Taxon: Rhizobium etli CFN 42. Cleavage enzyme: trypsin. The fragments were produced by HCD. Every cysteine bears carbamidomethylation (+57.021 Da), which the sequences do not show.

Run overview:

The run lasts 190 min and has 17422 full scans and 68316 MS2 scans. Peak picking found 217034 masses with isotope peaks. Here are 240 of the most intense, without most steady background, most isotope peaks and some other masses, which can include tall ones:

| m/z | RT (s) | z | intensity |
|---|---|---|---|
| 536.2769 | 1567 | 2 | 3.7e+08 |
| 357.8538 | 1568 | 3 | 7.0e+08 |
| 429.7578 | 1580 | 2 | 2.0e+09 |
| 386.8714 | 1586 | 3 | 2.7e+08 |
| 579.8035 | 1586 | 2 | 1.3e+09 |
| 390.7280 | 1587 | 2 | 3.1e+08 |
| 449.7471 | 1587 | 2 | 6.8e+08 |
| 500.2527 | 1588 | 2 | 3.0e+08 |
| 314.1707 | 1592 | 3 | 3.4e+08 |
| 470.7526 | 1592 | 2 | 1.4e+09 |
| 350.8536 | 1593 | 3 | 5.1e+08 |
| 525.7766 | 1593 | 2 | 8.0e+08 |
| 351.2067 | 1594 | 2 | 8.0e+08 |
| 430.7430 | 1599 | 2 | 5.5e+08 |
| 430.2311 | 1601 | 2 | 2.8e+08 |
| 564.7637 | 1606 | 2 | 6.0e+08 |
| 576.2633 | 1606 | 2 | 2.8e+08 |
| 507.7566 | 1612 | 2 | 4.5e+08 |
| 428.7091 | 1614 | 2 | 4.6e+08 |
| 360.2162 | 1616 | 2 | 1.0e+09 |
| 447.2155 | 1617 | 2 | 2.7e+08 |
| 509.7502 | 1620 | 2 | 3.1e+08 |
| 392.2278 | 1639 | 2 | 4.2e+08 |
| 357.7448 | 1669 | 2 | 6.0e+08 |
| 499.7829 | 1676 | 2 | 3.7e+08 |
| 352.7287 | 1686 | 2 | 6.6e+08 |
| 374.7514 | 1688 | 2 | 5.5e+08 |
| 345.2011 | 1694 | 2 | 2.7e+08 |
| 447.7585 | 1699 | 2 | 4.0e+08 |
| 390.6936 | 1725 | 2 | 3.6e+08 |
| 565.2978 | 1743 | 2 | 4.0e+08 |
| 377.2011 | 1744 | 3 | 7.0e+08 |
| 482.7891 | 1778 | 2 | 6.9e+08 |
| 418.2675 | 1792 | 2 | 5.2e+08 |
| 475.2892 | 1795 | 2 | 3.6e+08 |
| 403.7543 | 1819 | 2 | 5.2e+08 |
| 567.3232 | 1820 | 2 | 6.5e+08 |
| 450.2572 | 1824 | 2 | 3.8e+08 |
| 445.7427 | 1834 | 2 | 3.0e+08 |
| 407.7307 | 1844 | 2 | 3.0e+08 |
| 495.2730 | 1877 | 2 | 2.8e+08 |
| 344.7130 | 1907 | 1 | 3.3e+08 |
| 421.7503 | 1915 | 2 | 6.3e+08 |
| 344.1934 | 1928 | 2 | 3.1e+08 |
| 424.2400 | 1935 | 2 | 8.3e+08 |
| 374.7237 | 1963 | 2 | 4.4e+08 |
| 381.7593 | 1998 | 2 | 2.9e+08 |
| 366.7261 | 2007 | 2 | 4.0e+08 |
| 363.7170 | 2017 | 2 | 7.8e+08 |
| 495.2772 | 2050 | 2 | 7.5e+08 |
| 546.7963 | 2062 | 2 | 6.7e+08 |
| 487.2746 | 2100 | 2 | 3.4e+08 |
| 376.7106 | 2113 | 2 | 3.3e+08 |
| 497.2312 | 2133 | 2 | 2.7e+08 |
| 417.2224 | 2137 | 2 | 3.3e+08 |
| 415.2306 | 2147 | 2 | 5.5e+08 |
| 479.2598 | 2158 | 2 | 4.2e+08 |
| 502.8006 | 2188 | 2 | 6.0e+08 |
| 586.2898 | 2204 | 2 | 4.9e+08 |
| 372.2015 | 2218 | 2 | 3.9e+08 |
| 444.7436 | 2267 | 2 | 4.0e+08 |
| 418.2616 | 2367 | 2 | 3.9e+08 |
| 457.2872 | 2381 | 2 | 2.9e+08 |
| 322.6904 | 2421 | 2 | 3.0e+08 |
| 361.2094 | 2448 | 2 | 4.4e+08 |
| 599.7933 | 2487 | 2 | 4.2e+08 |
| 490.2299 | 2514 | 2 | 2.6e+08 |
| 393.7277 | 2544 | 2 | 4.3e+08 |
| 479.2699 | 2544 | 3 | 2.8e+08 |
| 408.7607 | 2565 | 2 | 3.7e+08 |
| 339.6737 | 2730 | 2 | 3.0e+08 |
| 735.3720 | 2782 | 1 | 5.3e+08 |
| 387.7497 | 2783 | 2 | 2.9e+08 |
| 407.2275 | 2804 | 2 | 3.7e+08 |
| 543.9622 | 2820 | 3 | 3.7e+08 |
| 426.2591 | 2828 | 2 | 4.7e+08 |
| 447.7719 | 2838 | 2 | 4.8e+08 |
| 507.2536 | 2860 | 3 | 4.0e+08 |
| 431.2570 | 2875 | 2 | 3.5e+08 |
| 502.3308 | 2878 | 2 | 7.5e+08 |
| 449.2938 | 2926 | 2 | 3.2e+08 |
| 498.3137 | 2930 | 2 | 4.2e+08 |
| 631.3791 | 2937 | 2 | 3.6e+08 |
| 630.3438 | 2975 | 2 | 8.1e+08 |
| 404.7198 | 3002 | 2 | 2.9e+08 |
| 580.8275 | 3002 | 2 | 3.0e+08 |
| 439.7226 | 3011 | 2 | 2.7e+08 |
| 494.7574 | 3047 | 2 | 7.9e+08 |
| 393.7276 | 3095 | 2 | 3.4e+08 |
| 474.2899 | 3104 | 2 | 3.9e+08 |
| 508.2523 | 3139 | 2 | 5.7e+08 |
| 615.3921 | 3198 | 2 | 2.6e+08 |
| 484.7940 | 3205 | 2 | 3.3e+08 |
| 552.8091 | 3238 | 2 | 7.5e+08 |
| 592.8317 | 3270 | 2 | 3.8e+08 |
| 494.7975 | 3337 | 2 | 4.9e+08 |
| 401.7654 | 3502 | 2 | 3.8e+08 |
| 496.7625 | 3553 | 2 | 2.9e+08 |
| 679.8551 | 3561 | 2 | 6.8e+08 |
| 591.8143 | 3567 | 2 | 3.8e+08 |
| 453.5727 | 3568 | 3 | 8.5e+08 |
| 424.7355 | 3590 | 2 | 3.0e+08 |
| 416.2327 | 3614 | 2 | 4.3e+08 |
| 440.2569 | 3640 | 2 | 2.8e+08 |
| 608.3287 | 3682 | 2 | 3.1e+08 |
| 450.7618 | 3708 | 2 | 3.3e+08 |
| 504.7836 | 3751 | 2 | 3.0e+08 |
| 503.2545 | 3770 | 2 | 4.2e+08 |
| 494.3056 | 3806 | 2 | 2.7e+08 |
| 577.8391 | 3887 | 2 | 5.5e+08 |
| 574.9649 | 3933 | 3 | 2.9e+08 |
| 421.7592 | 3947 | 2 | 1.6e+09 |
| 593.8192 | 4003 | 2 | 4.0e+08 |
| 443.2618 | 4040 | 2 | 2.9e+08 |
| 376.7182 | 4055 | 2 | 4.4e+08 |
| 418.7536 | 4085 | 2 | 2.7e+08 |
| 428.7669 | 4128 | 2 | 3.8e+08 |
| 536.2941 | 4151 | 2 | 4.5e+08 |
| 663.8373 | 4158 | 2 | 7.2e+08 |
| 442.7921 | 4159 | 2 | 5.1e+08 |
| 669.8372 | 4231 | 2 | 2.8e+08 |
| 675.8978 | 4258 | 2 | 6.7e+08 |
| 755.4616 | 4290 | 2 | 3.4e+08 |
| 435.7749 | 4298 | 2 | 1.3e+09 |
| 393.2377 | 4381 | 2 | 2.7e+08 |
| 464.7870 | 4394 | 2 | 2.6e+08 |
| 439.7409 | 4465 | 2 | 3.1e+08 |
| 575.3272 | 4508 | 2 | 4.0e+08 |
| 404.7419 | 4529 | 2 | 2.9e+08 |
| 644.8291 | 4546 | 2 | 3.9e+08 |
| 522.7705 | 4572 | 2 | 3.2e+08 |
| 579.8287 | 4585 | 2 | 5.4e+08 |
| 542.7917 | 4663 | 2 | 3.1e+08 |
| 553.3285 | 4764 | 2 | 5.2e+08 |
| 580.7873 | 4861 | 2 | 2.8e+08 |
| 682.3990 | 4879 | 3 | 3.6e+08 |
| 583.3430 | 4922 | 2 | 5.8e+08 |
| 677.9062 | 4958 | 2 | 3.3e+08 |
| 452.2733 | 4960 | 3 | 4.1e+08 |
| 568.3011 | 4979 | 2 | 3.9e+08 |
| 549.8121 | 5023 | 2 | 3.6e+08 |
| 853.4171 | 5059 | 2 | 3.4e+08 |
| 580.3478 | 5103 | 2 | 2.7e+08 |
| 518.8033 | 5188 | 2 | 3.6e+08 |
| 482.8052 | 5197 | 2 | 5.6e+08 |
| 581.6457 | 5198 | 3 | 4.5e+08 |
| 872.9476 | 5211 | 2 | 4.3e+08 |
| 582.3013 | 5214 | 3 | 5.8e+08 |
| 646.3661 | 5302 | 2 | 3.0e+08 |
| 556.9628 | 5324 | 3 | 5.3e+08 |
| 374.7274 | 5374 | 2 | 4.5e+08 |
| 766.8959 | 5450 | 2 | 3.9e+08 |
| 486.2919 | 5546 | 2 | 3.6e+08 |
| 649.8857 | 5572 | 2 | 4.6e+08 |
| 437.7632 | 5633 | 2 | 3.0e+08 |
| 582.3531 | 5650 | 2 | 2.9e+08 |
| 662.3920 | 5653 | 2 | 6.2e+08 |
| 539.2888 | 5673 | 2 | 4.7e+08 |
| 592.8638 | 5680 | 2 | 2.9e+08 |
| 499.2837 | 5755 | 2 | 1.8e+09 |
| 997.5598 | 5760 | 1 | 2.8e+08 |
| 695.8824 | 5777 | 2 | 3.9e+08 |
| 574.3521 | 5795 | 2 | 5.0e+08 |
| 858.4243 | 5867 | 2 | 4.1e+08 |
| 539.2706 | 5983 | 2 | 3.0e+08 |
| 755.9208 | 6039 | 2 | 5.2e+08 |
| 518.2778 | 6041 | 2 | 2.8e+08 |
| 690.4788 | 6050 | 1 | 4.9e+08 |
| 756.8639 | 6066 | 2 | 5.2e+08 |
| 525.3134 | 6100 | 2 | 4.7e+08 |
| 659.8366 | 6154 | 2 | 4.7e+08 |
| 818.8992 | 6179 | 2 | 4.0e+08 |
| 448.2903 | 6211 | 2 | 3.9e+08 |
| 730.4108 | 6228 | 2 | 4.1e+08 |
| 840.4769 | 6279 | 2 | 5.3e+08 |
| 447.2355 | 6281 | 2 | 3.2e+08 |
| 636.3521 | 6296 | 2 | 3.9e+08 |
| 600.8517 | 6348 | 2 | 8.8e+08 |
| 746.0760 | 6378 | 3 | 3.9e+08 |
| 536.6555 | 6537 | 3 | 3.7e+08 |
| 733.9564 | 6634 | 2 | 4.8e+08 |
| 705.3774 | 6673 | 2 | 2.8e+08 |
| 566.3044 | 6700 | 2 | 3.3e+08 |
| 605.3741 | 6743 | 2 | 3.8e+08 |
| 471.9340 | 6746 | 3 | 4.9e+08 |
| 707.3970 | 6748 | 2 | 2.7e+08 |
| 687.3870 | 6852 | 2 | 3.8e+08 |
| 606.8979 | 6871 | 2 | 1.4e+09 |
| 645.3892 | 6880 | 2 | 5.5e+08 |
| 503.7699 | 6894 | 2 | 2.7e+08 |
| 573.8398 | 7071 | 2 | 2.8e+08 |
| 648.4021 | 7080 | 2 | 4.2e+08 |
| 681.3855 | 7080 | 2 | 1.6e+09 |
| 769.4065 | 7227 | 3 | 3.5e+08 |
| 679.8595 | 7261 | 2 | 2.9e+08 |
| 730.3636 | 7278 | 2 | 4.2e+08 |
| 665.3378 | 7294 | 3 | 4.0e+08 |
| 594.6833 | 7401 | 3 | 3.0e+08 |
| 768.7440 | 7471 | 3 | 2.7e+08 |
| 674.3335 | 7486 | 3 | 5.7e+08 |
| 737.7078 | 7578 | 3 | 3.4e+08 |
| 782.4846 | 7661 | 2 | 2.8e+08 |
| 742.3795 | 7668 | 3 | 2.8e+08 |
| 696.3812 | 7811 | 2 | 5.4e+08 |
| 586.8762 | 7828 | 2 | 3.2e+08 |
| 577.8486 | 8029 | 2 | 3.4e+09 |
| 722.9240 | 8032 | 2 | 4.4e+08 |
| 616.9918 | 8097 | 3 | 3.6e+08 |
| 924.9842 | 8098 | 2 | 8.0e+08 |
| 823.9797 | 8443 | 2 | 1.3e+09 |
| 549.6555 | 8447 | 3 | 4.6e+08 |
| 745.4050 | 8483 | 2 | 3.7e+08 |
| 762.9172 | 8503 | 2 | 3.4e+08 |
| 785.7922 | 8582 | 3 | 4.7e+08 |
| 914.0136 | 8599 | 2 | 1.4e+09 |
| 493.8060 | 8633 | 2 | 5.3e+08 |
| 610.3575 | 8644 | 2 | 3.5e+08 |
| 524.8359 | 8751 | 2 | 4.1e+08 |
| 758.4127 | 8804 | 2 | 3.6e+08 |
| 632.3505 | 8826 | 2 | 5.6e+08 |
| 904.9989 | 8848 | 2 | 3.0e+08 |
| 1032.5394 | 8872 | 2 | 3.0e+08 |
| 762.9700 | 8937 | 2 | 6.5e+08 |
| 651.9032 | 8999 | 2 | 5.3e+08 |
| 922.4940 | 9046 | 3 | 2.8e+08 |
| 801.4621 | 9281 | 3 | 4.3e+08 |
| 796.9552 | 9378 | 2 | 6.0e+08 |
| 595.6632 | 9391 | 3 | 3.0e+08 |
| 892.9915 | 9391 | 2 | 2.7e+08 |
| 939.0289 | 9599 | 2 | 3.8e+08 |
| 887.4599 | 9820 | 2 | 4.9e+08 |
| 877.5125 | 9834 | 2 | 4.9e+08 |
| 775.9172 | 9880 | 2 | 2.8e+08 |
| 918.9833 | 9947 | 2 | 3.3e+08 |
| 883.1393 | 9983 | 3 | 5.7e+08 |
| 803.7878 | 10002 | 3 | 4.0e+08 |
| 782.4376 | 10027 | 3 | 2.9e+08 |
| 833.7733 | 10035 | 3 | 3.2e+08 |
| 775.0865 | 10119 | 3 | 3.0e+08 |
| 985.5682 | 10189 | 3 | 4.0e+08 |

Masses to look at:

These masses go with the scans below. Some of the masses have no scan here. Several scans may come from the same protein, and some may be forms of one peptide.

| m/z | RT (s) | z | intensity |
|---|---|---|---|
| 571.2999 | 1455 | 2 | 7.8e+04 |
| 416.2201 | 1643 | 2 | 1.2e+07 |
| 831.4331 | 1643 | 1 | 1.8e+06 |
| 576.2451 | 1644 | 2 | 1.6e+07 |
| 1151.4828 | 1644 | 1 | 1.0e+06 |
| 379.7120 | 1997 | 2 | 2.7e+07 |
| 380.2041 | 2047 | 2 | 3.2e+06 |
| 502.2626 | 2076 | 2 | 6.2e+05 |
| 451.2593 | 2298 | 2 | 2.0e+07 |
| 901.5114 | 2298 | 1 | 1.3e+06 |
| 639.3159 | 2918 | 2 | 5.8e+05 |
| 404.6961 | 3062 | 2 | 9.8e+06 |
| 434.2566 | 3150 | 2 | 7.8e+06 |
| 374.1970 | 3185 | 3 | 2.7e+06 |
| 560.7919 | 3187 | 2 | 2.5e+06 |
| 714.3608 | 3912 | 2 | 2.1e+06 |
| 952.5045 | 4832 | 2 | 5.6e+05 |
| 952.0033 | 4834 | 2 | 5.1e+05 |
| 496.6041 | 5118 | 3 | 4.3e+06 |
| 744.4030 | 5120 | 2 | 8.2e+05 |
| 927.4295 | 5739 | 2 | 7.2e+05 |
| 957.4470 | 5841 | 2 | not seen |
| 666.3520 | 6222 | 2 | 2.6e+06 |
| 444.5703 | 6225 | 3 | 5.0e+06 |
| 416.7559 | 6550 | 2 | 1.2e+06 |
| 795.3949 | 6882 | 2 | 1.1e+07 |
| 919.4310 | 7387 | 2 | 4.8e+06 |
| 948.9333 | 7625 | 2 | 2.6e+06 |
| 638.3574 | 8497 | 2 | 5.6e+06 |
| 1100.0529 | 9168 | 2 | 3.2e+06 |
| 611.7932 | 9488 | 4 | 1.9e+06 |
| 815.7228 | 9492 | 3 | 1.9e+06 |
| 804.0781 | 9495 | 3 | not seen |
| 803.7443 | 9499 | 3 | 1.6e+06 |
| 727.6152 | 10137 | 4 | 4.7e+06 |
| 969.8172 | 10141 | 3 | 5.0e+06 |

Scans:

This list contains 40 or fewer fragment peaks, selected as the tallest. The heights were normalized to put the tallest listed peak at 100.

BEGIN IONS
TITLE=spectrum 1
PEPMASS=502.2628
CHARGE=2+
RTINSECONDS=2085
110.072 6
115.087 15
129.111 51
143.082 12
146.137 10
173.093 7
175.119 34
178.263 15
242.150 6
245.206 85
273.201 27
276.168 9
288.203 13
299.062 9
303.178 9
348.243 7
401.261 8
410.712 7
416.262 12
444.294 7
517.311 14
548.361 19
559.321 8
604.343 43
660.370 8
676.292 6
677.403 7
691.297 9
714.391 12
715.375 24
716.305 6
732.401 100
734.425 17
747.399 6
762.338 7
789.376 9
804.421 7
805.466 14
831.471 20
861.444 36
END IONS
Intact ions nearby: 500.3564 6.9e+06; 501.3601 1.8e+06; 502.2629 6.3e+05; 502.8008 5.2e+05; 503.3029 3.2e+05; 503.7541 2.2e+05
Labelled peaks:
- 175.119: y1 +R
- 303.178: y3 +GA
- 804.421: y8
- 861.444: y9 +G
- 143.082: b2 +AA
- 115.087: a2
Peptide: AAGELASTGAR
Confidence in the match: about even

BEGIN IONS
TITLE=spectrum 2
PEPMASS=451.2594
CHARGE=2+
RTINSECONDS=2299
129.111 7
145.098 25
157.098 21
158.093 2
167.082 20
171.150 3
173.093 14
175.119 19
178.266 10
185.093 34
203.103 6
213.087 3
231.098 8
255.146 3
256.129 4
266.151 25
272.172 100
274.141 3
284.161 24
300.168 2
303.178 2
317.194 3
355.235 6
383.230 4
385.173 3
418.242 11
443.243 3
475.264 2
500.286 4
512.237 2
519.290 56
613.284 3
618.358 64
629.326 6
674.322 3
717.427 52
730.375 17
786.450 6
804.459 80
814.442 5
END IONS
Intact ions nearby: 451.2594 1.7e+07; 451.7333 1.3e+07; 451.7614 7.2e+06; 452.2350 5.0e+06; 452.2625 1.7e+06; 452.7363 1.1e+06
Labelled peaks:
- 175.119: y1 +R
- 317.194: y3 +AA
- 418.242: y4 +T
- 519.290: y5 +T
- 618.358: y6 +V
- 717.427: y7 +V
- 804.459: y8 +S
- 185.093: b2 +PS
- 284.161: b3 +V
- 383.230: b4 +V
- 158.093: y1-NH3
- 300.168: y3-NH3
- 786.450: y8-H2O
- 167.082: b2-H2O
- 266.151: b3-H2O
- 157.098: a2
- 355.235: a4
- 145.098: internal TA-CO
- 173.093: internal TA
- 203.103: internal TT
- 256.129: internal TTA-H2O
- 274.141: internal TTA
Peptide: PSVVTTAAR
Confidence in the match: almost certain

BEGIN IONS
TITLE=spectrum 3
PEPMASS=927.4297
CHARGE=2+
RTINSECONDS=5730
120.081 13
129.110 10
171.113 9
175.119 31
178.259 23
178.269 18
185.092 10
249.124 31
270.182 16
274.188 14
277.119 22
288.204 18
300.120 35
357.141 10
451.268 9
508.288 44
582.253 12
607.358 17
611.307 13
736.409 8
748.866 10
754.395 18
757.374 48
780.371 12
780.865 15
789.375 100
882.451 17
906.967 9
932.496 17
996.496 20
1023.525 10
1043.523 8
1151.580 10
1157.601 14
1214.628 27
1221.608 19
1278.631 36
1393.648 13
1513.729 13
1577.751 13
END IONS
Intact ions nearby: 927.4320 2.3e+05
Labelled peaks:
- 175.119: y1 +R
- 288.204: y2 +L
- 451.268: y3 +Y
- 508.288: y4 +G
- 607.358: y5 +V
- 754.395: y6 +M(ox)
- 882.451: y7 +Q
- 996.496: y8 +N
- 1221.608: y10 +PQ
- 611.307: y10++
- 1278.631: y11 +G
- 1393.648: y12 +D
- 1577.751: y14 +PS
- 789.375: y14++
- 277.119: b2 +FE
- 932.496: y8-CH4SO
- 1214.628: y11-CH4SO
- 757.374: y14-CH4SO++
- 780.371: y14-H2O++
- 780.865: y14-NH3++
- 249.124: a2
- 185.092: internal PS
- 300.120: internal PSD
- 357.141: internal PSDG
- 582.253: internal PSDGPQ
- 120.081: immonium F
Peptide: FEPSDGPQNQM(ox)VGYLR
Confidence in the match: almost certain

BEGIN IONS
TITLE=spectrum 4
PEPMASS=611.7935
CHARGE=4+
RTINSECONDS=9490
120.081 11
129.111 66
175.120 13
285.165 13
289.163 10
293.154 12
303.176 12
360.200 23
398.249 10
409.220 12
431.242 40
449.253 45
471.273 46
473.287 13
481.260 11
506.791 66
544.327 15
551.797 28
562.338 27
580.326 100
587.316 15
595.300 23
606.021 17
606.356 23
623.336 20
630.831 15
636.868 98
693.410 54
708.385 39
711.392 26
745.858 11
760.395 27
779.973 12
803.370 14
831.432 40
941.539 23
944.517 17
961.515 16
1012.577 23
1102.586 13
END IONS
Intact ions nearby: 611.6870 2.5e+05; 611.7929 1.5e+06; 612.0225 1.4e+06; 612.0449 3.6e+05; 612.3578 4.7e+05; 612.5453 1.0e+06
Labelled peaks:
- 175.120: y1 +R
- 623.336: y5
- 760.395: y6 +H
- 831.432: y7 +A
- 944.517: y8 +I
- 1102.586: y10 +SA
- 551.797: y10++
- 587.316: y11++ +A
- 630.831: y12++ +S
- 745.858: y14++ +DD
- 803.370: y15++ +D
- 409.220: b4
- 595.300: b5 +W
- 708.385: b6 +L
- 120.081: immonium F
Peptide: LSHAWLMDDDSASAIAHAVMFR
Confidence in the match: almost certain

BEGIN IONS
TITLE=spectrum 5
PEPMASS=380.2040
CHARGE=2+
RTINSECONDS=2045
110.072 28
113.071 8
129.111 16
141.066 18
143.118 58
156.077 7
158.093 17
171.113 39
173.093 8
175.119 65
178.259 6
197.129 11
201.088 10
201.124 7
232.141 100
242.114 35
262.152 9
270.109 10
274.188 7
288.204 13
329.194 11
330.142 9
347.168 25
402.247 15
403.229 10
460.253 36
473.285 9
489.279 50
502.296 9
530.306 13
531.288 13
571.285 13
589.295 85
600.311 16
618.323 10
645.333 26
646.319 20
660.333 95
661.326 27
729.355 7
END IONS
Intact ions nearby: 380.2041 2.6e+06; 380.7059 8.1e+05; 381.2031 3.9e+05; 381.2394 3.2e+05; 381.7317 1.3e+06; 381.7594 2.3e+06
Labelled peaks:
- 175.119: y1 +R
- 232.141: y2 +G
- 347.168: y3 +D
- 460.253: y4 +I
- 589.295: y5 +E
- 660.333: y6 +A
- 171.113: b2 +VA
- 158.093: y1-NH3
- 330.142: y3-NH3
- 571.285: y5-H2O
- 143.118: a2
- 173.093: internal AE-CO
- 201.088: internal AE
Peptide: VAEIDGR
Confidence in the match: about even
Next best: VAELDGR, about even
Leucine and isoleucine cannot be told apart here.

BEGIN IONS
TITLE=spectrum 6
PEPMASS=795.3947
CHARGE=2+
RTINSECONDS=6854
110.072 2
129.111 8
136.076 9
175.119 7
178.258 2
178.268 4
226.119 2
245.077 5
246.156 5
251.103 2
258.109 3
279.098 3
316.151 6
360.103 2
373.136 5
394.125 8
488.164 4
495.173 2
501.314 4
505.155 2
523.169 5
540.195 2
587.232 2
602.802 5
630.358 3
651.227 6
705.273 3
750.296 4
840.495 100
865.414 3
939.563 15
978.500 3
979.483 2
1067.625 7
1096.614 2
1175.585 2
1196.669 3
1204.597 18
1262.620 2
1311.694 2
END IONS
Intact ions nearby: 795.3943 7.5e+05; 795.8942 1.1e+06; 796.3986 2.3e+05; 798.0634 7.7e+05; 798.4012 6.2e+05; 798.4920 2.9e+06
Labelled peaks:
- 175.119: y1 +R
- 501.314: y4 +QVV
- 630.358: y5 +E
- 840.495: y7 +PI
- 939.563: y8 +V
- 1067.625: y9 +Q
- 1196.669: y10 +E
- 1311.694: y11 +D
- 279.098: b2 +YD
- 394.125: b3 +D
- 523.169: b4 +E
- 651.227: b5 +Q
- 750.296: b6 +V
- 505.155: b4-H2O
- 251.103: a2
- 495.173: a4
- 245.077: internal DE
- 258.109: internal EQ
- 360.103: internal DDE
- 373.136: internal DEQ
- 488.164: internal DDEQ
- 136.076: immonium Y
Peptide: YDDEQVPIEQVVR
Confidence in the match: almost certain

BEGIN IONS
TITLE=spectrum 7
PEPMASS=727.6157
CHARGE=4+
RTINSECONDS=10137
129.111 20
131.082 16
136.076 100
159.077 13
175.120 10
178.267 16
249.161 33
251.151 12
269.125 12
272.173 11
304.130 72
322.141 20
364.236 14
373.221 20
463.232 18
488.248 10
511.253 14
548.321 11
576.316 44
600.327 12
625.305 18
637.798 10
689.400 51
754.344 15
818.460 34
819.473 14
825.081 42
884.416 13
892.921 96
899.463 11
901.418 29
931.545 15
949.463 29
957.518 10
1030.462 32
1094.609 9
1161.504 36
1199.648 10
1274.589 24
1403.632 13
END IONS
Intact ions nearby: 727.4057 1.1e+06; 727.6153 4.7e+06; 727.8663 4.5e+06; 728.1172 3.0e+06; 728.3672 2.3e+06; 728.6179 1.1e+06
Labelled peaks:
- 175.120: y1 +R
- 272.173: y2 +P
- 373.221: y3 +T
- 488.248: y4 +D
- 625.305: y5 +H
- 754.344: y6 +E
- 901.418: y7 +F
- 1030.462: y8 +E
- 1161.504: y9 +M
- 1274.589: y10 +L
- 637.798: y10++
- 1403.632: y11 +E
- 892.921: y15++
- 949.463: y16++ +I
- 825.081: y21+++
- 159.077: b2 +GT
- 322.141: b3 +Y
- 884.416: y15-NH3++
- 304.130: b3-H2O
- 131.082: a2
- 251.151: internal LH
- 269.125: internal PGN
- 364.236: internal LHL
- 463.232: internal PDLH
- 511.253: internal PGNLE
- 576.316: internal PDLHL
- 689.400: internal PDLHLI
- 136.076: immonium Y
Peptide: GTYIPDLHLIPGNLELMEFEHDTPR
Confidence in the match: almost certain

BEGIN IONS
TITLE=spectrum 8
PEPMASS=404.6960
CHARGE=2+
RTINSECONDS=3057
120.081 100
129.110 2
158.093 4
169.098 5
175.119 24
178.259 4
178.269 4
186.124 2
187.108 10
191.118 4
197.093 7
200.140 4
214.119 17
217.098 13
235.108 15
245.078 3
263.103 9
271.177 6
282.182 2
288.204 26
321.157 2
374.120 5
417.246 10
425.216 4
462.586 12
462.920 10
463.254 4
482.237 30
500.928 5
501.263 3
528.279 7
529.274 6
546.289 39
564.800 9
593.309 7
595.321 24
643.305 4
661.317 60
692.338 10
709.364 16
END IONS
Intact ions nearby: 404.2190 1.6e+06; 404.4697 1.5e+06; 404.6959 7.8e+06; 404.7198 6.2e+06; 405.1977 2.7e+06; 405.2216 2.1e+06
Labelled peaks: none made
Peptide: none found

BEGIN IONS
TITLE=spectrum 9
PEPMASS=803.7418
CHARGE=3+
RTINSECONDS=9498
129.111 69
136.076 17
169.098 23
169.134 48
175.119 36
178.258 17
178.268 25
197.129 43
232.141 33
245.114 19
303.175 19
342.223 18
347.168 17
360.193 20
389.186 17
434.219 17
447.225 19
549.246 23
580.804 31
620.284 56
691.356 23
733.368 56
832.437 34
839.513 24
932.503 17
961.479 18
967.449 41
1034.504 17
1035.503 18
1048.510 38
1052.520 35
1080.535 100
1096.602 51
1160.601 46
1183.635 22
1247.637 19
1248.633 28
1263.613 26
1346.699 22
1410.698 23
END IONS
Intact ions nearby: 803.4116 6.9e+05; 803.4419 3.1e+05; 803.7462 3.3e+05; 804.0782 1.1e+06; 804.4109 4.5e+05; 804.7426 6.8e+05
Labelled peaks:
- 175.119: y1 +R
- 434.219: y3 +CV
- 549.246: y4 +D
- 620.284: y5 +A
- 733.368: y6 +L
- 832.437: y7 +V
- 961.479: y8 +E
- 1048.510: y9 +S
- 967.449: b10
- 1080.535: b11 +I
- 1248.633: b13 +PA
Peptide: SLSAEEAHAAIPALSEVLADCVR
Confidence in the match: almost certain

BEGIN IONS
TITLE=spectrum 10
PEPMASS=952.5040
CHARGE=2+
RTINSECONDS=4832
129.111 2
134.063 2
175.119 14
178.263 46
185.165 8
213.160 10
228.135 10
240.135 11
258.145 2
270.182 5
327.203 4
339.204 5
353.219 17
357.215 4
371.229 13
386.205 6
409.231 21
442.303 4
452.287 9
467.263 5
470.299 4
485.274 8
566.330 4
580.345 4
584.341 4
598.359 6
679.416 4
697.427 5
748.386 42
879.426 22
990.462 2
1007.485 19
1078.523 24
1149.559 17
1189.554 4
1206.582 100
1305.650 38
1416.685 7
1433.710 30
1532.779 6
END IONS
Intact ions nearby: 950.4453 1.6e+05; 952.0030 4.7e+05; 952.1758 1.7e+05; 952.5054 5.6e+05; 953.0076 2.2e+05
Labelled peaks:
- 175.119: y1 +R
- 409.231: y3 +PH
- 748.386: y6 +PNQ
- 879.426: y7 +M
- 1007.485: y8 +Q
- 1078.523: y9 +A
- 1149.559: y10 +A
- 1206.582: y11 +G
- 1305.650: y12 +V
- 1433.710: y13 +Q
- 1532.779: y14 +V
- 213.160: b2 +IV
- 270.182: b3 +G
- 371.229: b4 +T
- 470.299: b5 +V
- 598.359: b6 +Q
- 697.427: b7 +V
- 990.462: y8-NH3
- 1189.554: y11-NH3
- 1416.685: y13-NH3
- 353.219: b4-H2O
- 452.287: b5-H2O
- 580.345: b6-H2O
- 679.416: b7-H2O
- 185.165: a2
- 442.303: a5
- 228.135: internal VQ
- 240.135: internal VGT-H2O
- 258.145: internal VGT
- 327.203: internal VQV
- 357.215: internal VGTV
- 386.205: internal GTVQ
Peptide: IVGTVQVGAAQMPNQPHR isolated at M+1
Confidence in the match: almost certain

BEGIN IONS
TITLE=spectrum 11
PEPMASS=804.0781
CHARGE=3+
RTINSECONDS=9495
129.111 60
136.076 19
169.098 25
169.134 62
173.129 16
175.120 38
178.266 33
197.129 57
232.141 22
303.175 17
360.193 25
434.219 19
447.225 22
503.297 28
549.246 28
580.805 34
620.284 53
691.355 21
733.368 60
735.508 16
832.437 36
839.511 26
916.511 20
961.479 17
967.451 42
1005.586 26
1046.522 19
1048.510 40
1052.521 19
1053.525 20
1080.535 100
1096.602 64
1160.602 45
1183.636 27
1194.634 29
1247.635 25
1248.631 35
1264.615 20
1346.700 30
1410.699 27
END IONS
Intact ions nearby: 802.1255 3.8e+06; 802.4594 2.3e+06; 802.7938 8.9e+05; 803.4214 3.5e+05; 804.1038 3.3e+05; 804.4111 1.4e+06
Labelled peaks:
- 175.120: y1 +R
- 434.219: y3 +CV
- 549.246: y4 +D
- 620.284: y5 +A
- 733.368: y6 +L
- 832.437: y7 +V
- 961.479: y8 +E
- 1048.510: y9 +S
- 967.451: b10
- 1080.535: b11 +I
- 1248.631: b13 +PA
- 173.129: a2
Peptide: SLSAEEAHAAIPALSEVLADCVR isolated at M+1
Confidence in the match: almost certain

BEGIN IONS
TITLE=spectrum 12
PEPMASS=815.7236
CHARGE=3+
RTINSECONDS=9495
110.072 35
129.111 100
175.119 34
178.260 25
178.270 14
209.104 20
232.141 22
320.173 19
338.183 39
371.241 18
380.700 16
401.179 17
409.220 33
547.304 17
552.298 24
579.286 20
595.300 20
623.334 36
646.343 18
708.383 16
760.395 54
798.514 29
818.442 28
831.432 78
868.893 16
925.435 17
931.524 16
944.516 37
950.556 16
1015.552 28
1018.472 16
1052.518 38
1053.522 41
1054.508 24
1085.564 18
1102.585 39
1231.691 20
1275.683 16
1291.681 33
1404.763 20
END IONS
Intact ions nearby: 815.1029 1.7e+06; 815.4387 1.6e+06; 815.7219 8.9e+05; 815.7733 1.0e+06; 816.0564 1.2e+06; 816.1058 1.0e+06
Labelled peaks:
- 175.119: y1 +R
- 552.298: y4 +VMF
- 623.334: y5 +A
- 760.395: y6 +H
- 380.700: y6++
- 831.432: y7 +A
- 944.516: y8 +I
- 1015.552: y9 +A
- 1102.585: y10 +S
- 868.893: y16++
- 925.435: y17++ +L
- 1018.472: y18++ +W
- 338.183: b3 +LSH
- 409.220: b4 +A
- 595.300: b5 +W
- 708.383: b6 +L
- 1085.564: y10-NH3
- 320.173: b3-H2O
- 209.104: internal HA
- 110.072: immonium H
Peptide: LSHAWLMDDDSASAIAHAVMFR isolated at M+1
Confidence in the match: almost certain

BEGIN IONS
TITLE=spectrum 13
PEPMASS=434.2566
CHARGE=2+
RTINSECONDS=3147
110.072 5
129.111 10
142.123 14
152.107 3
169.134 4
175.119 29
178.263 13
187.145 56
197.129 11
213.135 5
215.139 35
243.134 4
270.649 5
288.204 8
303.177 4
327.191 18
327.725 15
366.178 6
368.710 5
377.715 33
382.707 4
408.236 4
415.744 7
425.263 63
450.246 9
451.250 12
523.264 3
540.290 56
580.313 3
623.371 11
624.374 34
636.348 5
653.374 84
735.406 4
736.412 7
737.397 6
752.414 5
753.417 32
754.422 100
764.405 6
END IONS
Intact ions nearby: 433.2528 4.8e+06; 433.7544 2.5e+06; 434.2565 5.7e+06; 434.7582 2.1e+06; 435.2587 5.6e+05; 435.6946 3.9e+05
Labelled peaks:
- 175.119: y1 +R
- 288.204: y2 +I
- 425.263: y3 +H
- 540.290: y4 +D
- 270.649: y4++
- 653.374: y5 +L
- 327.191: y5++
- 754.422: y6 +T
- 377.715: y6++
- 215.139: b2 +IT
- 580.313: b5 +LDH
- 408.236: y3-NH3
- 523.264: y4-NH3
- 636.348: y5-NH3
- 736.412: y6-H2O
- 737.397: y6-NH3
- 368.710: y6-H2O++
- 197.129: b2-H2O
- 187.145: a2
- 366.178: internal LDH
- 110.072: immonium H
Peptide: ITLDHIR
Confidence in the match: almost certain

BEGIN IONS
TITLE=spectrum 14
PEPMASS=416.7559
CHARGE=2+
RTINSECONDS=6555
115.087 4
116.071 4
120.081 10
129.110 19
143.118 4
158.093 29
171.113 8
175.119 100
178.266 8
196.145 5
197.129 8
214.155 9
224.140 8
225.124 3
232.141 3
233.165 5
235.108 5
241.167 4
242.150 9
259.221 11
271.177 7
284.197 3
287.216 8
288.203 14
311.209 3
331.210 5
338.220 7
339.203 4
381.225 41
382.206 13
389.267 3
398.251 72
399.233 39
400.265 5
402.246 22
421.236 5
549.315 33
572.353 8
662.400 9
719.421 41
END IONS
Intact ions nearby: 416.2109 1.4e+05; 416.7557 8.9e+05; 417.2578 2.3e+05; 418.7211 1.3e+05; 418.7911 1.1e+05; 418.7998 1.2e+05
Labelled peaks:
- 175.119: y1 +R
- 232.141: y2 +G
- 331.210: y3 +V
- 402.246: y4 +A
- 549.315: y5 +F
- 662.400: y6 +L
- 719.421: y7 +G
- 171.113: b2 +IG
- 284.197: b3 +L
- 158.093: y1-NH3
- 143.118: a2
- 120.081: immonium F
Peptide: IGLFAVGR
Confidence in the match: almost certain

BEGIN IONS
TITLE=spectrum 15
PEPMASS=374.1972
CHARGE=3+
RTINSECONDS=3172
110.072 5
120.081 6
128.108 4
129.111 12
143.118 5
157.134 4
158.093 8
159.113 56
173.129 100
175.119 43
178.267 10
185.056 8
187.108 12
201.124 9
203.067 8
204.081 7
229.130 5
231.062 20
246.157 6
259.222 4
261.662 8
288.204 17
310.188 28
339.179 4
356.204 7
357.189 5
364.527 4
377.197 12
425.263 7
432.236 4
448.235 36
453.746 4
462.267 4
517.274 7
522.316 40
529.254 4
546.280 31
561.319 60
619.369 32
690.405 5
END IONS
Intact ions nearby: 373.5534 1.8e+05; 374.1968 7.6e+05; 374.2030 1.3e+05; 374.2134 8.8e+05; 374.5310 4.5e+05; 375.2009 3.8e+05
Labelled peaks:
- 175.119: y1 +R
- 288.204: y2 +I
- 425.263: y3 +H
- 522.316: y4 +P
- 261.662: y4++
- 619.369: y5 +P
- 310.188: y5++
- 690.405: y6 +A
- 517.274: y9++ +LDD
- 201.124: b2 +SL
- 158.093: y1-NH3
- 173.129: a2
- 203.067: internal DD-CO
- 231.062: internal DD
- 110.072: immonium H
Peptide: SLDDAPPHIR
Confidence in the match: almost certain

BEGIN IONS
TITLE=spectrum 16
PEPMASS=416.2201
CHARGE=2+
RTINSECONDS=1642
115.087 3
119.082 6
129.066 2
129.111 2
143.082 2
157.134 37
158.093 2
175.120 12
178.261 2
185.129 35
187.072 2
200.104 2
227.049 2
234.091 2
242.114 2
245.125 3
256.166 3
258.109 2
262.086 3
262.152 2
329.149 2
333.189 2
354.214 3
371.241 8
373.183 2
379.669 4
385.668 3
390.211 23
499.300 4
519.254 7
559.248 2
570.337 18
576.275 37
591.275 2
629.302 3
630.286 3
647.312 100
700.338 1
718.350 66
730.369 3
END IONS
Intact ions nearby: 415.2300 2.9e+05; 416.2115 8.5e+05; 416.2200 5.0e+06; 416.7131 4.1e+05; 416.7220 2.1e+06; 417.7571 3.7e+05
Labelled peaks:
- 175.120: y1 +R
- 262.152: y2 +S
- 333.189: y3 +A
- 390.211: y4 +G
- 519.254: y5 +E
- 576.275: y6 +G
- 647.312: y7 +A
- 718.350: y8 +A
- 185.129: b2 +IA
- 256.166: b3 +A
- 158.093: y1-NH3
- 245.125: y2-NH3
- 373.183: y4-NH3
- 559.248: y6-NH3
- 629.302: y7-H2O
- 630.286: y7-NH3
- 700.338: y8-H2O
- 157.134: a2
- 115.087: internal AA-CO
- 129.066: internal AG
- 143.082: internal AA
- 187.072: internal GE
- 200.104: internal AAG
- 258.109: internal AGE
- 329.149: internal AAGE
Peptide: IAAGEGASR
Confidence in the match: almost certain

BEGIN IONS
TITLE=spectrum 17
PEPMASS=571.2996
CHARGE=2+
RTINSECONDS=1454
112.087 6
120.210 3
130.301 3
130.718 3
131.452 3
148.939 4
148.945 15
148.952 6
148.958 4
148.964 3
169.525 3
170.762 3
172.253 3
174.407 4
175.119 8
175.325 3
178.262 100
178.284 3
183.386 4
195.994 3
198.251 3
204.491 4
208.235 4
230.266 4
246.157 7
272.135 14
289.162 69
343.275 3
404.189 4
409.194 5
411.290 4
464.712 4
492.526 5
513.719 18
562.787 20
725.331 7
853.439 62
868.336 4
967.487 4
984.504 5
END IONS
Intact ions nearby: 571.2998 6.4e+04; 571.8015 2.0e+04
Labelled peaks: none made
Peptide: unassigned

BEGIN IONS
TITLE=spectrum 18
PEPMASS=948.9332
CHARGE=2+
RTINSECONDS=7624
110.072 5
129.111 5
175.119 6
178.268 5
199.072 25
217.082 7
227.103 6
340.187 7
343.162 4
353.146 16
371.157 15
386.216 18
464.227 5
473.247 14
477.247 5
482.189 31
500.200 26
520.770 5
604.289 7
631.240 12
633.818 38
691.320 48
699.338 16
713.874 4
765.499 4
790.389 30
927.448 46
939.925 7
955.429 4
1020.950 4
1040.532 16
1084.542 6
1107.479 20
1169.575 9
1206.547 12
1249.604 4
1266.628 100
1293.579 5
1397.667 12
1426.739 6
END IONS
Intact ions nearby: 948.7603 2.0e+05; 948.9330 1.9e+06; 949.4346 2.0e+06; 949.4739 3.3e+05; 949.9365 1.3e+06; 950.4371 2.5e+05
Labelled peaks:
- 175.119: y1 +R
- 386.216: y4 +PGG
- 473.247: y5 +S
- 604.289: y6 +M
- 691.320: y7 +S
- 790.389: y8 +V
- 927.448: y9 +H
- 464.227: y9++
- 1040.532: y10 +L
- 520.770: y10++
- 1169.575: y11 +E
- 1266.628: y12 +P
- 633.818: y12++
- 1397.667: y13 +M
- 699.338: y13++
- 371.157: b4
- 500.200: b5 +E
- 631.240: b6 +M
- 1107.479: b10
- 1206.547: b11 +V
- 1293.579: b12 +S
- 1249.604: y12-NH3
- 353.146: b4-H2O
- 482.189: b5-H2O
- 343.162: a4
- 939.925: precursor-H2O++
- 199.072: internal SE-H2O
- 217.082: internal SE
- 227.103: internal PE
- 340.187: internal PEL
- 477.247: internal PELH
- 110.072: immonium H
Peptide: (pyro)-QTASEMPELHVSMSPGGR
Confidence in the match: almost certain

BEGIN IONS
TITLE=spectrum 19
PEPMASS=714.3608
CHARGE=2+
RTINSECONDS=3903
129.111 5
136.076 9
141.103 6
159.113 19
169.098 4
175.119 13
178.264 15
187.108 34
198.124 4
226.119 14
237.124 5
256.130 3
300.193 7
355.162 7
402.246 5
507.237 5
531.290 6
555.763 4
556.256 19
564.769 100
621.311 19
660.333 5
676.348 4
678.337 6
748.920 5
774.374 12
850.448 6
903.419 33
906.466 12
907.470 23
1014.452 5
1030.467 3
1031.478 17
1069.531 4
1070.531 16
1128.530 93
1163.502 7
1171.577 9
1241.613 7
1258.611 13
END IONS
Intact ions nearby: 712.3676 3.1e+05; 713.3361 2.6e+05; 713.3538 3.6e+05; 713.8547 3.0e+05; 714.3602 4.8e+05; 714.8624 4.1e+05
Labelled peaks:
- 175.119: y1 +R
- 402.246: y3 +QV
- 531.290: y4 +E
- 660.333: y5 +E
- 774.374: y6 +N
- 903.419: y7 +E
- 1031.478: y8 +Q
- 1128.530: y9 +P
- 564.769: y9++
- 1241.613: y10 +L
- 621.311: y10++
- 187.108: b2 +SV
- 300.193: b3 +L
- 1014.452: y8-NH3
- 507.237: y8-H2O++
- 555.763: y9-H2O++
- 556.256: y9-NH3++
- 169.098: b2-H2O
- 159.113: a2
- 198.124: internal PQ-CO
- 226.119: internal PQ
- 355.162: internal PQE
Peptide: SVLPQENEEQVR
Confidence in the match: almost certain

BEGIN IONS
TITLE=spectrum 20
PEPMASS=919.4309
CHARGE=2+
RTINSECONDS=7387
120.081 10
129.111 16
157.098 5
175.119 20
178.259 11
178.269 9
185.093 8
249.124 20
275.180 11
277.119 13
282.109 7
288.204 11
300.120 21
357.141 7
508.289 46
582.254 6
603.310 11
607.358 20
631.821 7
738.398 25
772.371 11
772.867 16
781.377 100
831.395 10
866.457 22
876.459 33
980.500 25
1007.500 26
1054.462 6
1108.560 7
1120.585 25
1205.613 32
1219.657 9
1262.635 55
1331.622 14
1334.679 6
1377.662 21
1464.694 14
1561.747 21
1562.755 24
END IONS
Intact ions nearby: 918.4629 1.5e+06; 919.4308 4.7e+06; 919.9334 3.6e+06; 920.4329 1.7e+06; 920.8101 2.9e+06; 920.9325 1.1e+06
Relative to scan 3, this peptide measures about 16.00 Da lighter. The peaks in common include that scan's b2, y1, y2, y4 and y5. Moved by the same mass, divided by the ion's charge: scan 3's y6 to 738.398, y7 to 866.457, y8 to 980.500, y10 to 1205.613, y10++ to 603.310.
Labelled peaks:
- 175.119: y1 +R
- 288.204: y2 +L
- 508.289: y4 +GY
- 607.358: y5 +V
- 738.398: y6 +M
- 866.457: y7 +Q
- 980.500: y8 +N
- 1108.560: y9 +Q
- 1205.613: y10 +P
- 603.310: y10++
- 1262.635: y11 +G
- 631.821: y11++
- 1377.662: y12 +D
- 1464.694: y13 +S
- 1561.747: y14 +P
- 781.377: y14++
- 277.119: b2 +FE
- 772.371: y14-H2O++
- 772.867: y14-NH3++
- 249.124: a2
- 157.098: internal VG
- 185.093: internal PS
- 282.109: internal PSD-H2O
- 300.120: internal PSD
- 357.141: internal PSDG
- 582.254: internal PSDGPQ
- 120.081: immonium F
- 1562.755: y14 13C
Peptide: FEPSDGPQNQMVGYLR
Confidence in the match: almost certain

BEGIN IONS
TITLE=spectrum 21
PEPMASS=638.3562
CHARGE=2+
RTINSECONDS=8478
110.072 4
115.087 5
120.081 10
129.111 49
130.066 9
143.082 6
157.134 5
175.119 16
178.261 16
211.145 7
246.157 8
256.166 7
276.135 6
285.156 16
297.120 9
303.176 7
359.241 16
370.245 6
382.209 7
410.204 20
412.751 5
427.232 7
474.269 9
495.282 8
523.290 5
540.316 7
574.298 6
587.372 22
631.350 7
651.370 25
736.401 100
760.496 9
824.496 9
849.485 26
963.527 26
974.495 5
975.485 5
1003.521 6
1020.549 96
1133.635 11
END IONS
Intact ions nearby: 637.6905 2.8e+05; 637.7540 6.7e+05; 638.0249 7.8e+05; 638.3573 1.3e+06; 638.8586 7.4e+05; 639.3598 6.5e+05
Labelled peaks:
- 175.119: y1 +R
- 359.241: y3 +AL
- 474.269: y4 +D
- 736.401: y6 +VY
- 849.485: y7 +I
- 963.527: y8 +N
- 1020.549: y9 +G
- 1133.635: y10 +I
- 143.082: b2 +AA
- 256.166: b3 +I
- 427.232: b5 +GN
- 540.316: b6 +I
- 1003.521: y9-NH3
- 410.204: b5-NH3
- 523.290: b6-NH3
- 115.087: a2
- 285.156: internal IGN
Peptide: AAIGNIVYDALR
Confidence in the match: almost certain

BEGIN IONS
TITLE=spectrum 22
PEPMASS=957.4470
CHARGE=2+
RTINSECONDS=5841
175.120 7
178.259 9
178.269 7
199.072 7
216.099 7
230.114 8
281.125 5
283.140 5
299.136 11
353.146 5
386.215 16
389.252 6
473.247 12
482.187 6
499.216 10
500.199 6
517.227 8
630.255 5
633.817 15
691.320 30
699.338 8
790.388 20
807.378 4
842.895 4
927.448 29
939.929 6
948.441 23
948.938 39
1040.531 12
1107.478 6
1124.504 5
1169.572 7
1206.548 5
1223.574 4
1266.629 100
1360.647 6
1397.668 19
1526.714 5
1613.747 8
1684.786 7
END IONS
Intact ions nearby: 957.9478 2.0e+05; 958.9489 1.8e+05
Relative to scan 18, this peptide measures about 17.03 Da heavier. Shared peaks include scan 18's y8, y9, y10, y11, y12, y12++, y13 and y13++. Moved by the same mass: scan 18's b5 to 517.227, b10 to 1124.504, b11 to 1223.574.
Labelled peaks:
- 175.120: y1 +R
- 386.215: y4 +PGG
- 473.247: y5 +S
- 691.320: y7 +SM
- 790.388: y8 +V
- 927.448: y9 +H
- 1040.531: y10 +L
- 1169.572: y11 +E
- 1266.629: y12 +P
- 633.817: y12++
- 1397.668: y13 +M
- 699.338: y13++
- 1526.714: y14 +E
- 1613.747: y15 +S
- 807.378: y15++
- 1684.786: y16 +A
- 842.895: y16++
- 230.114: b2 +QT
- 517.227: b5 +ASE
- 1124.504: b10
- 1223.574: b11 +V
- 283.140: b3-H2O
- 499.216: b5-H2O
- 500.199: b5-NH3
- 630.255: b6-H2O
- 1107.478: b10-NH3
- 1206.548: b11-NH3
- 948.441: precursor-H2O++
- 948.938: precursor-NH3++
- 299.136: internal SPGG
Peptide: QTASEMPELHVSMSPGGR
Confidence in the match: almost certain

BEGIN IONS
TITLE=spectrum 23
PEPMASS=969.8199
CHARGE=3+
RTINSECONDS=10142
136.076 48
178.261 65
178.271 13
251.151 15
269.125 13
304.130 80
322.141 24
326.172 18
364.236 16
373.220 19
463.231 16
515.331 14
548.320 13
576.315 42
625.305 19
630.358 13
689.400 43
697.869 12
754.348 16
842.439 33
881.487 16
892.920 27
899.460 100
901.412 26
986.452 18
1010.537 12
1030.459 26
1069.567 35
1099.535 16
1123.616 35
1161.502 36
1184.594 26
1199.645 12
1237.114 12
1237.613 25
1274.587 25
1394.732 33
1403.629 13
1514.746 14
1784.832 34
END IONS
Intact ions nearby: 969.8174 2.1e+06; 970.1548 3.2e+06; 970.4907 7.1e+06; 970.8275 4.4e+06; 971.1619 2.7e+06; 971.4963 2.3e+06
Same neutral mass as scan 7, at another charge and at about the same time. Recurring here: that scan's y5, y6, y7, y8, y9, y10, y11 and y15++.
Labelled peaks:
- 373.220: y3 +TPR
- 625.305: y5 +HD
- 754.348: y6 +E
- 901.412: y7 +F
- 1030.459: y8 +E
- 1161.502: y9 +M
- 1274.587: y10 +L
- 1403.629: y11 +E
- 1784.832: y15
- 892.920: y15++
- 1237.114: y21++
- 322.141: b3 +GTY
- 1010.537: b9
- 1123.616: b10 +I
- 304.130: b3-H2O
- 251.151: internal LH
- 269.125: internal PGN
- 326.172: internal IPD
- 364.236: internal LHL
- 463.231: internal PDLH
- 576.315: internal PDLHL
- 689.400: internal PDLHLI
- 136.076: immonium Y
- 1237.613: y21++ 13C
Peptide: GTYIPDLHLIPGNLELMEFEHDTPR
Confidence in the match: almost certain

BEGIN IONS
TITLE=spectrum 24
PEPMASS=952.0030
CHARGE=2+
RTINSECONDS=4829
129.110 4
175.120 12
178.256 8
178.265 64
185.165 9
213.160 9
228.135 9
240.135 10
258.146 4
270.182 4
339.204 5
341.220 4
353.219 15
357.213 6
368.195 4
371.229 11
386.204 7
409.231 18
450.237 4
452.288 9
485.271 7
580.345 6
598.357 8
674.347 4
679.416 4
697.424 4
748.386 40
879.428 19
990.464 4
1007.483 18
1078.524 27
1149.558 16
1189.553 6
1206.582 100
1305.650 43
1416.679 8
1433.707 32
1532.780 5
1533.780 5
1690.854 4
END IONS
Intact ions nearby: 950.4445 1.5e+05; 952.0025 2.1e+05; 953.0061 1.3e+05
Labelled peaks:
- 175.120: y1 +R
- 409.231: y3 +PH
- 748.386: y6 +PNQ
- 879.428: y7 +M
- 1007.483: y8 +Q
- 1078.524: y9 +A
- 1149.558: y10 +A
- 1206.582: y11 +G
- 1305.650: y12 +V
- 1433.707: y13 +Q
- 1532.780: y14 +V
- 1690.854: y16 +GT
- 213.160: b2 +IV
- 270.182: b3 +G
- 371.229: b4 +T
- 598.357: b6 +VQ
- 697.424: b7 +V
- 990.464: y8-NH3
- 1189.553: y11-NH3
- 1416.679: y13-NH3
- 353.219: b4-H2O
- 452.288: b5-H2O
- 580.345: b6-H2O
- 679.416: b7-H2O
- 185.165: a2
- 228.135: internal VQ
- 240.135: internal VGT-H2O
- 258.146: internal VGT
- 357.213: internal VGTV
- 386.204: internal GTVQ
- 1533.780: y14 13C
Peptide: IVGTVQVGAAQMPNQPHR
Confidence in the match: almost certain

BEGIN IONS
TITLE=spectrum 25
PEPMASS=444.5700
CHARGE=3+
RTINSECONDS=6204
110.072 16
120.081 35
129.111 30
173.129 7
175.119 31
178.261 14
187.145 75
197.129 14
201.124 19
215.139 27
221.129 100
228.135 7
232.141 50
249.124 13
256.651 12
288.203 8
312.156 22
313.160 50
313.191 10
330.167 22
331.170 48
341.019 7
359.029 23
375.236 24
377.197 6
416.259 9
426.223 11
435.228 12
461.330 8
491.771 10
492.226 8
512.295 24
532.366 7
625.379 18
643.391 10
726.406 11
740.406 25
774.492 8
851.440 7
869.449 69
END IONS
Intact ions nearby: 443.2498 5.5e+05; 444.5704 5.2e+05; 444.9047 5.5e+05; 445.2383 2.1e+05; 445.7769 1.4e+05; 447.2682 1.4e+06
Labelled peaks:
- 175.119: y1 +R
- 288.203: y2 +I
- 375.236: y3 +S
- 512.295: y4 +H
- 256.651: y4++
- 625.379: y5 +I
- 313.191: y5++
- 740.406: y6 +D
- 869.449: y7 +E
- 435.228: y7++
- 491.771: y8++ +I
- 249.124: b2 +TF
- 851.440: y7-H2O
- 426.223: y7-H2O++
- 221.129: a2
- 173.129: internal SI-CO
- 187.145: internal TI-CO
- 197.129: internal TI-H2O
- 201.124: internal SI
- 215.139: internal TI
- 110.072: immonium H
- 120.081: immonium F
Peptide: TFTIEDIHSIR
Confidence in the match: almost certain

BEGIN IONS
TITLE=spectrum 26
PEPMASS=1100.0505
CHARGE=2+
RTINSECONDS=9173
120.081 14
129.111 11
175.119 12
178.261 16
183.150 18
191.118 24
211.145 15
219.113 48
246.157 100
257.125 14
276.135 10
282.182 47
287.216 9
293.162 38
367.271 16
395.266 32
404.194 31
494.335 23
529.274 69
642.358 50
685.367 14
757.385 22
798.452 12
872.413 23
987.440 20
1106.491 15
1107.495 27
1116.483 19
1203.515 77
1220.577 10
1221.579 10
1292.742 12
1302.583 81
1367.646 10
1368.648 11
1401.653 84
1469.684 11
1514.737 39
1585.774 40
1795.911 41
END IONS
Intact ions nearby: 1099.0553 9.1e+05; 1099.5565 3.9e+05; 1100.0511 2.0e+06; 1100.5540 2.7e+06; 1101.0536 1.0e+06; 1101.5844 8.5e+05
Labelled peaks:
- 175.119: y1 +R
- 246.157: y2 +A
- 529.274: y5 +PAD
- 642.358: y6 +I
- 757.385: y7 +D
- 872.413: y8 +D
- 987.440: y9 +D
- 1116.483: y10 +E
- 1203.515: y11 +S
- 1302.583: y12 +V
- 1401.653: y13 +V
- 1514.737: y14 +I
- 1585.774: y15 +A
- 1795.911: y17 +PI
- 219.113: b2 +FA
- 276.135: b3 +G
- 404.194: b4 +Q
- 685.367: b7 +PIA
- 798.452: b8 +I
- 191.118: a2
- 183.150: internal PI-CO
- 211.145: internal PI
- 257.125: internal AGQ
- 282.182: internal PIA
- 395.266: internal PIAI
- 494.335: internal PIAIV
- 120.081: immonium F
Peptide: FAGQPIAIVVSEDDDIPADAR
Confidence in the match: almost certain

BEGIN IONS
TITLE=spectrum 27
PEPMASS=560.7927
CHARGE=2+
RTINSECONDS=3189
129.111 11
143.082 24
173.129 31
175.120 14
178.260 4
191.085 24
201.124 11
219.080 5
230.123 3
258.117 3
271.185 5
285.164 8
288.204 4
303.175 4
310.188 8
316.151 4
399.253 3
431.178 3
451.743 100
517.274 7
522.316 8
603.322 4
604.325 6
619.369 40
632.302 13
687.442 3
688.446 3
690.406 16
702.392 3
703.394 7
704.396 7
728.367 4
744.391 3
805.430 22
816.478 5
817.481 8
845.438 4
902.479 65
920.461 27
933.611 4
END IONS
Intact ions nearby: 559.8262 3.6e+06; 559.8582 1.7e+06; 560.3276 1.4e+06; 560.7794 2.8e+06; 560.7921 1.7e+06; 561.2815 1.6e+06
Same neutral mass as scan 15, at another charge and at about the same time. Shared peaks include that scan's b2, y1, y2, y4, y5, y5++, y6 and y9++.
Labelled peaks:
- 175.120: y1 +R
- 288.204: y2 +I
- 522.316: y4 +PH
- 619.369: y5 +P
- 310.188: y5++
- 690.406: y6 +A
- 805.430: y7 +D
- 920.461: y8 +D
- 517.274: y9++ +L
- 201.124: b2 +SL
- 316.151: b3 +D
- 431.178: b4 +D
- 173.129: a2
Peptide: SLDDAPPHIR
Confidence in the match: almost certain

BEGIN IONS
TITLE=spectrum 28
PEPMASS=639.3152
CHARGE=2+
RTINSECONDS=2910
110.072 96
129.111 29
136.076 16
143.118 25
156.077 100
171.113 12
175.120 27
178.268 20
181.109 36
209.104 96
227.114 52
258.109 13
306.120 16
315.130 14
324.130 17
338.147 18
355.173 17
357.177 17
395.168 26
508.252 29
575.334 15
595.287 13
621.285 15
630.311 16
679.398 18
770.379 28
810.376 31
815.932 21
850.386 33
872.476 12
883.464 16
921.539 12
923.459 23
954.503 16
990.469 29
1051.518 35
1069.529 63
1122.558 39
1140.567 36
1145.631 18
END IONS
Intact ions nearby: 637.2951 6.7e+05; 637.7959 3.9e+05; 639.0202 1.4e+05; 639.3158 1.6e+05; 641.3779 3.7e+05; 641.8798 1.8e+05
Labelled peaks:
- 156.077: y1 +H
- 227.114: y2 +A
- 355.173: y3 +Q
- 770.379: y7
- 883.464: y8 +L
- 954.503: y9 +A
- 1069.529: y10 +D
- 1140.567: y11 +A
- 209.104: b2 +HA
- 324.130: b3 +D
- 395.168: b4 +A
- 508.252: b5 +L
- 595.287: b6 +S
- 810.376: b8 +SQ
- 923.459: b9 +L
- 1051.518: b10 +Q
- 1122.558: b11 +A
- 338.147: y3-NH3
- 306.120: b3-H2O
- 181.109: a2
- 630.311: precursor-H2O++
- 258.109: internal ADA
- 110.072: immonium H
Peptide: HADALSSQLQAH
Confidence in the match: almost certain

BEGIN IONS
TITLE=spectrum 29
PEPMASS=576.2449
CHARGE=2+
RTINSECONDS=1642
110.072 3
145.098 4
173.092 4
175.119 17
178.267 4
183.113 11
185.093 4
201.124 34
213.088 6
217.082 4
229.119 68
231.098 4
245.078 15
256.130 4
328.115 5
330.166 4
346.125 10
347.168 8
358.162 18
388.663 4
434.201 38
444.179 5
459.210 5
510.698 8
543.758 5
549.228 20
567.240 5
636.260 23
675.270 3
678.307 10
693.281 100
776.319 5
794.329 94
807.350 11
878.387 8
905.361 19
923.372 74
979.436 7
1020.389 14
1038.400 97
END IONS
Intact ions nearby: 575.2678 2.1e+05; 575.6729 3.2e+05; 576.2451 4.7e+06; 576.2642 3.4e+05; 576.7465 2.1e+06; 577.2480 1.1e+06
Labelled peaks:
- 175.119: y1 +R
- 347.168: y3 +GD
- 434.201: y4 +S
- 549.228: y5 +D
- 636.260: y6 +S
- 693.281: y7 +G
- 794.329: y8 +T
- 923.372: y9 +E
- 1038.400: y10 +D
- 229.119: b2 +ID
- 358.162: b3 +E
- 459.210: b4 +T
- 675.270: y7-H2O
- 776.319: y8-H2O
- 388.663: y8-H2O++
- 905.361: y9-H2O
- 1020.389: y10-H2O
- 510.698: y10-H2O++
- 201.124: a2
- 330.166: a3
- 567.240: precursor-H2O++
- 213.088: internal ET-H2O
- 217.082: internal DE-CO
- 231.098: internal ET
- 245.078: internal DE
- 328.115: internal DET-H2O
- 346.125: internal DET
Peptide: IDETGSDSGDR
Confidence in the match: almost certain
Probable second peptide in the scan: ATTAESDTAER, charge 2, m/z 576.26; its peaks: b2 173.092, y6 678.307, y7 807.350, y8 878.387, y9 979.436

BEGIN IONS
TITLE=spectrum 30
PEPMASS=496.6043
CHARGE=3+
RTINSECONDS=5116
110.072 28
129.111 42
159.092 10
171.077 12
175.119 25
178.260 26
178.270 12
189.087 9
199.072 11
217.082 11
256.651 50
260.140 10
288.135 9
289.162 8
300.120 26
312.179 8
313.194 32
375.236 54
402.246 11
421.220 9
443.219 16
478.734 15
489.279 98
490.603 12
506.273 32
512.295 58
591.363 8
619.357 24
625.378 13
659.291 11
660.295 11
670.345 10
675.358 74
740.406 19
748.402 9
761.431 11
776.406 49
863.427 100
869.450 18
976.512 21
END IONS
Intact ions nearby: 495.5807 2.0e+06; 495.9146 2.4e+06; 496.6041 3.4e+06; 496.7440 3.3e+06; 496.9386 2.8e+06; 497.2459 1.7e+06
Compared with scan 25, the neutral mass is about 156.10 Da heavier. The peaks in common include that scan's y1, y3, y4, y4++, y5, y5++, y6 and y7.
Labelled peaks:
- 175.119: y1 +R
- 375.236: y3 +SI
- 512.295: y4 +H
- 256.651: y4++
- 625.378: y5 +I
- 313.194: y5++
- 740.406: y6 +D
- 869.450: y7 +E
- 506.273: b4
- 619.357: b5 +I
- 748.402: b6 +E
- 863.427: b7 +D
- 976.512: b8 +I
- 591.363: a5
- 490.603: precursor-H2O+++
- 110.072: immonium H
Peptide: RTFTIEDIHSIR
Confidence in the match: almost certain

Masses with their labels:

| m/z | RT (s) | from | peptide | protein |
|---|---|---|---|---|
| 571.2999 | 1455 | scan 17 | unknown | - |
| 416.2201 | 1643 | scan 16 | IAAGEGASR | sun |
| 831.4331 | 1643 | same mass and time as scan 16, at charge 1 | IAAGEGASR | sun |
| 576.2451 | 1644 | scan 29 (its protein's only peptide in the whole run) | IDETGSDSGDR | HTH cro/C1-type domain-containing protein (Q8KLC3) (rests on one peptide) |
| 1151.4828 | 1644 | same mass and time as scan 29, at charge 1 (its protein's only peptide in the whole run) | IDETGSDSGDR | HTH cro/C1-type domain-containing protein (Q8KLC3) (rests on one peptide) |
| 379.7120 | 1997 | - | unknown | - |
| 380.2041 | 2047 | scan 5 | VAEIDGR (I or L uncertain) | Probable acetyltransferase protein (Q2KDL2) |
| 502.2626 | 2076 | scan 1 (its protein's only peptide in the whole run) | AAGELASTGAR (uncertain) | Putative 3-oxoacyl-[acyl-carrier-protein] reductase protein (B3Q0W1), if the peptide is right (rests on one peptide) |
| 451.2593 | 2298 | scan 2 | PSVVTTAAR | glmS2 |
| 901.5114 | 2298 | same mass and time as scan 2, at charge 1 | PSVVTTAAR | glmS2 |
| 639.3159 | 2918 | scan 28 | HADALSSQLQAH | Plasmid partitioning protein RepAd (O33977) |
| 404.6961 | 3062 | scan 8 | unknown | - |
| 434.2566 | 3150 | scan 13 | ITLDHIR | Probable sugar ABC transporter, ATP-binding protein (Q2K1U9) |
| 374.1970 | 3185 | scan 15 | SLDDAPPHIR | sun |
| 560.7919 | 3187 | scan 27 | SLDDAPPHIR | sun |
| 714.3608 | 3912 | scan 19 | SVLPQENEEQVR | sun |
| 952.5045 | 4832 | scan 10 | IVGTVQVGAAQMPNQPHR isolated at M+1 | Probable acetyltransferase protein (Q2KDL2) |
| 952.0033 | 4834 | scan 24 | IVGTVQVGAAQMPNQPHR | Probable acetyltransferase protein (Q2KDL2) |
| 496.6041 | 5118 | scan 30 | RTFTIEDIHSIR | Plasmid partitioning protein RepAd (O33977) |
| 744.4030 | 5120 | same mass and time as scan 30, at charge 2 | RTFTIEDIHSIR | Plasmid partitioning protein RepAd (O33977) |
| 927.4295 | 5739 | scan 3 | FEPSDGPQNQM(ox)VGYLR | Plasmid partitioning protein RepAd (O33977) |
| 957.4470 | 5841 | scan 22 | QTASEMPELHVSMSPGGR | Plasmid partitioning protein RepAd (O33977) |
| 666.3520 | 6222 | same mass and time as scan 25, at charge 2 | TFTIEDIHSIR | Plasmid partitioning protein RepAd (O33977) |
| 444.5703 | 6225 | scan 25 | TFTIEDIHSIR | Plasmid partitioning protein RepAd (O33977) |
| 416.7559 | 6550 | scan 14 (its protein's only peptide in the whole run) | IGLFAVGR | rlmH (rests on one peptide) |
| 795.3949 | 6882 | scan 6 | YDDEQVPIEQVVR | Plasmid partitioning protein RepAd (O33977) |
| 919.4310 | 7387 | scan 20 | FEPSDGPQNQMVGYLR | Plasmid partitioning protein RepAd (O33977) |
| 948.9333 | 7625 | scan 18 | (pyro)-QTASEMPELHVSMSPGGR | Plasmid partitioning protein RepAd (O33977) |
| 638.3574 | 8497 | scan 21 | AAIGNIVYDALR | sun |
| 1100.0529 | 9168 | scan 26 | FAGQPIAIVVSEDDDIPADAR | Probable sugar ABC transporter, ATP-binding protein (Q2K1U9) |
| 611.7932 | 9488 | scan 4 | LSHAWLMDDDSASAIAHAVMFR | sun |
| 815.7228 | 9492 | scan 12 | LSHAWLMDDDSASAIAHAVMFR isolated at M+1 | sun |
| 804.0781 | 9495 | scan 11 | SLSAEEAHAAIPALSEVLADCVR isolated at M+1 | Probable acetyltransferase protein (Q2KDL2) |
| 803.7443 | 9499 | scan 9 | SLSAEEAHAAIPALSEVLADCVR | Probable acetyltransferase protein (Q2KDL2) |
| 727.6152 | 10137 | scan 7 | GTYIPDLHLIPGNLELMEFEHDTPR | Plasmid partitioning protein RepAd (O33977) |
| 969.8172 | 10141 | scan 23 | GTYIPDLHLIPGNLELMEFEHDTPR | Plasmid partitioning protein RepAd (O33977) |

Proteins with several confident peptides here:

- Scans 3, 6, 7, 18, 20, 22, 23, 25, 28 and 30: 7 peptides of Plasmid partitioning protein RepAd (RHE_PD00352, O33977). These scans cover residues 22-33, 67-96, 186-223 and 322-337 of its 404 residues.
- Scans 4, 12, 15, 16, 19, 21 and 27: 5 peptides of tRNA and rRNA cytosine-C5-methylase (RNA methyltransferase) protein (sun, Q2KDF9). These scans cover residues 44-55, 58-79, 114-123, 190-198 and 360-371 of its 429 residues.
- Scans 5, 9, 10, 11 and 24: 3 peptides of Probable acetyltransferase protein (RHE_CH00251, Q2KDL2). These scans cover residues 6-28 and 64-88 of its 172 residues.
- Scans 13 and 26: 2 peptides of Probable sugar ABC transporter, ATP-binding protein (RHE_PB00021, Q2K1U9). These scans cover residues 4-10 and 315-335 of its 356 residues.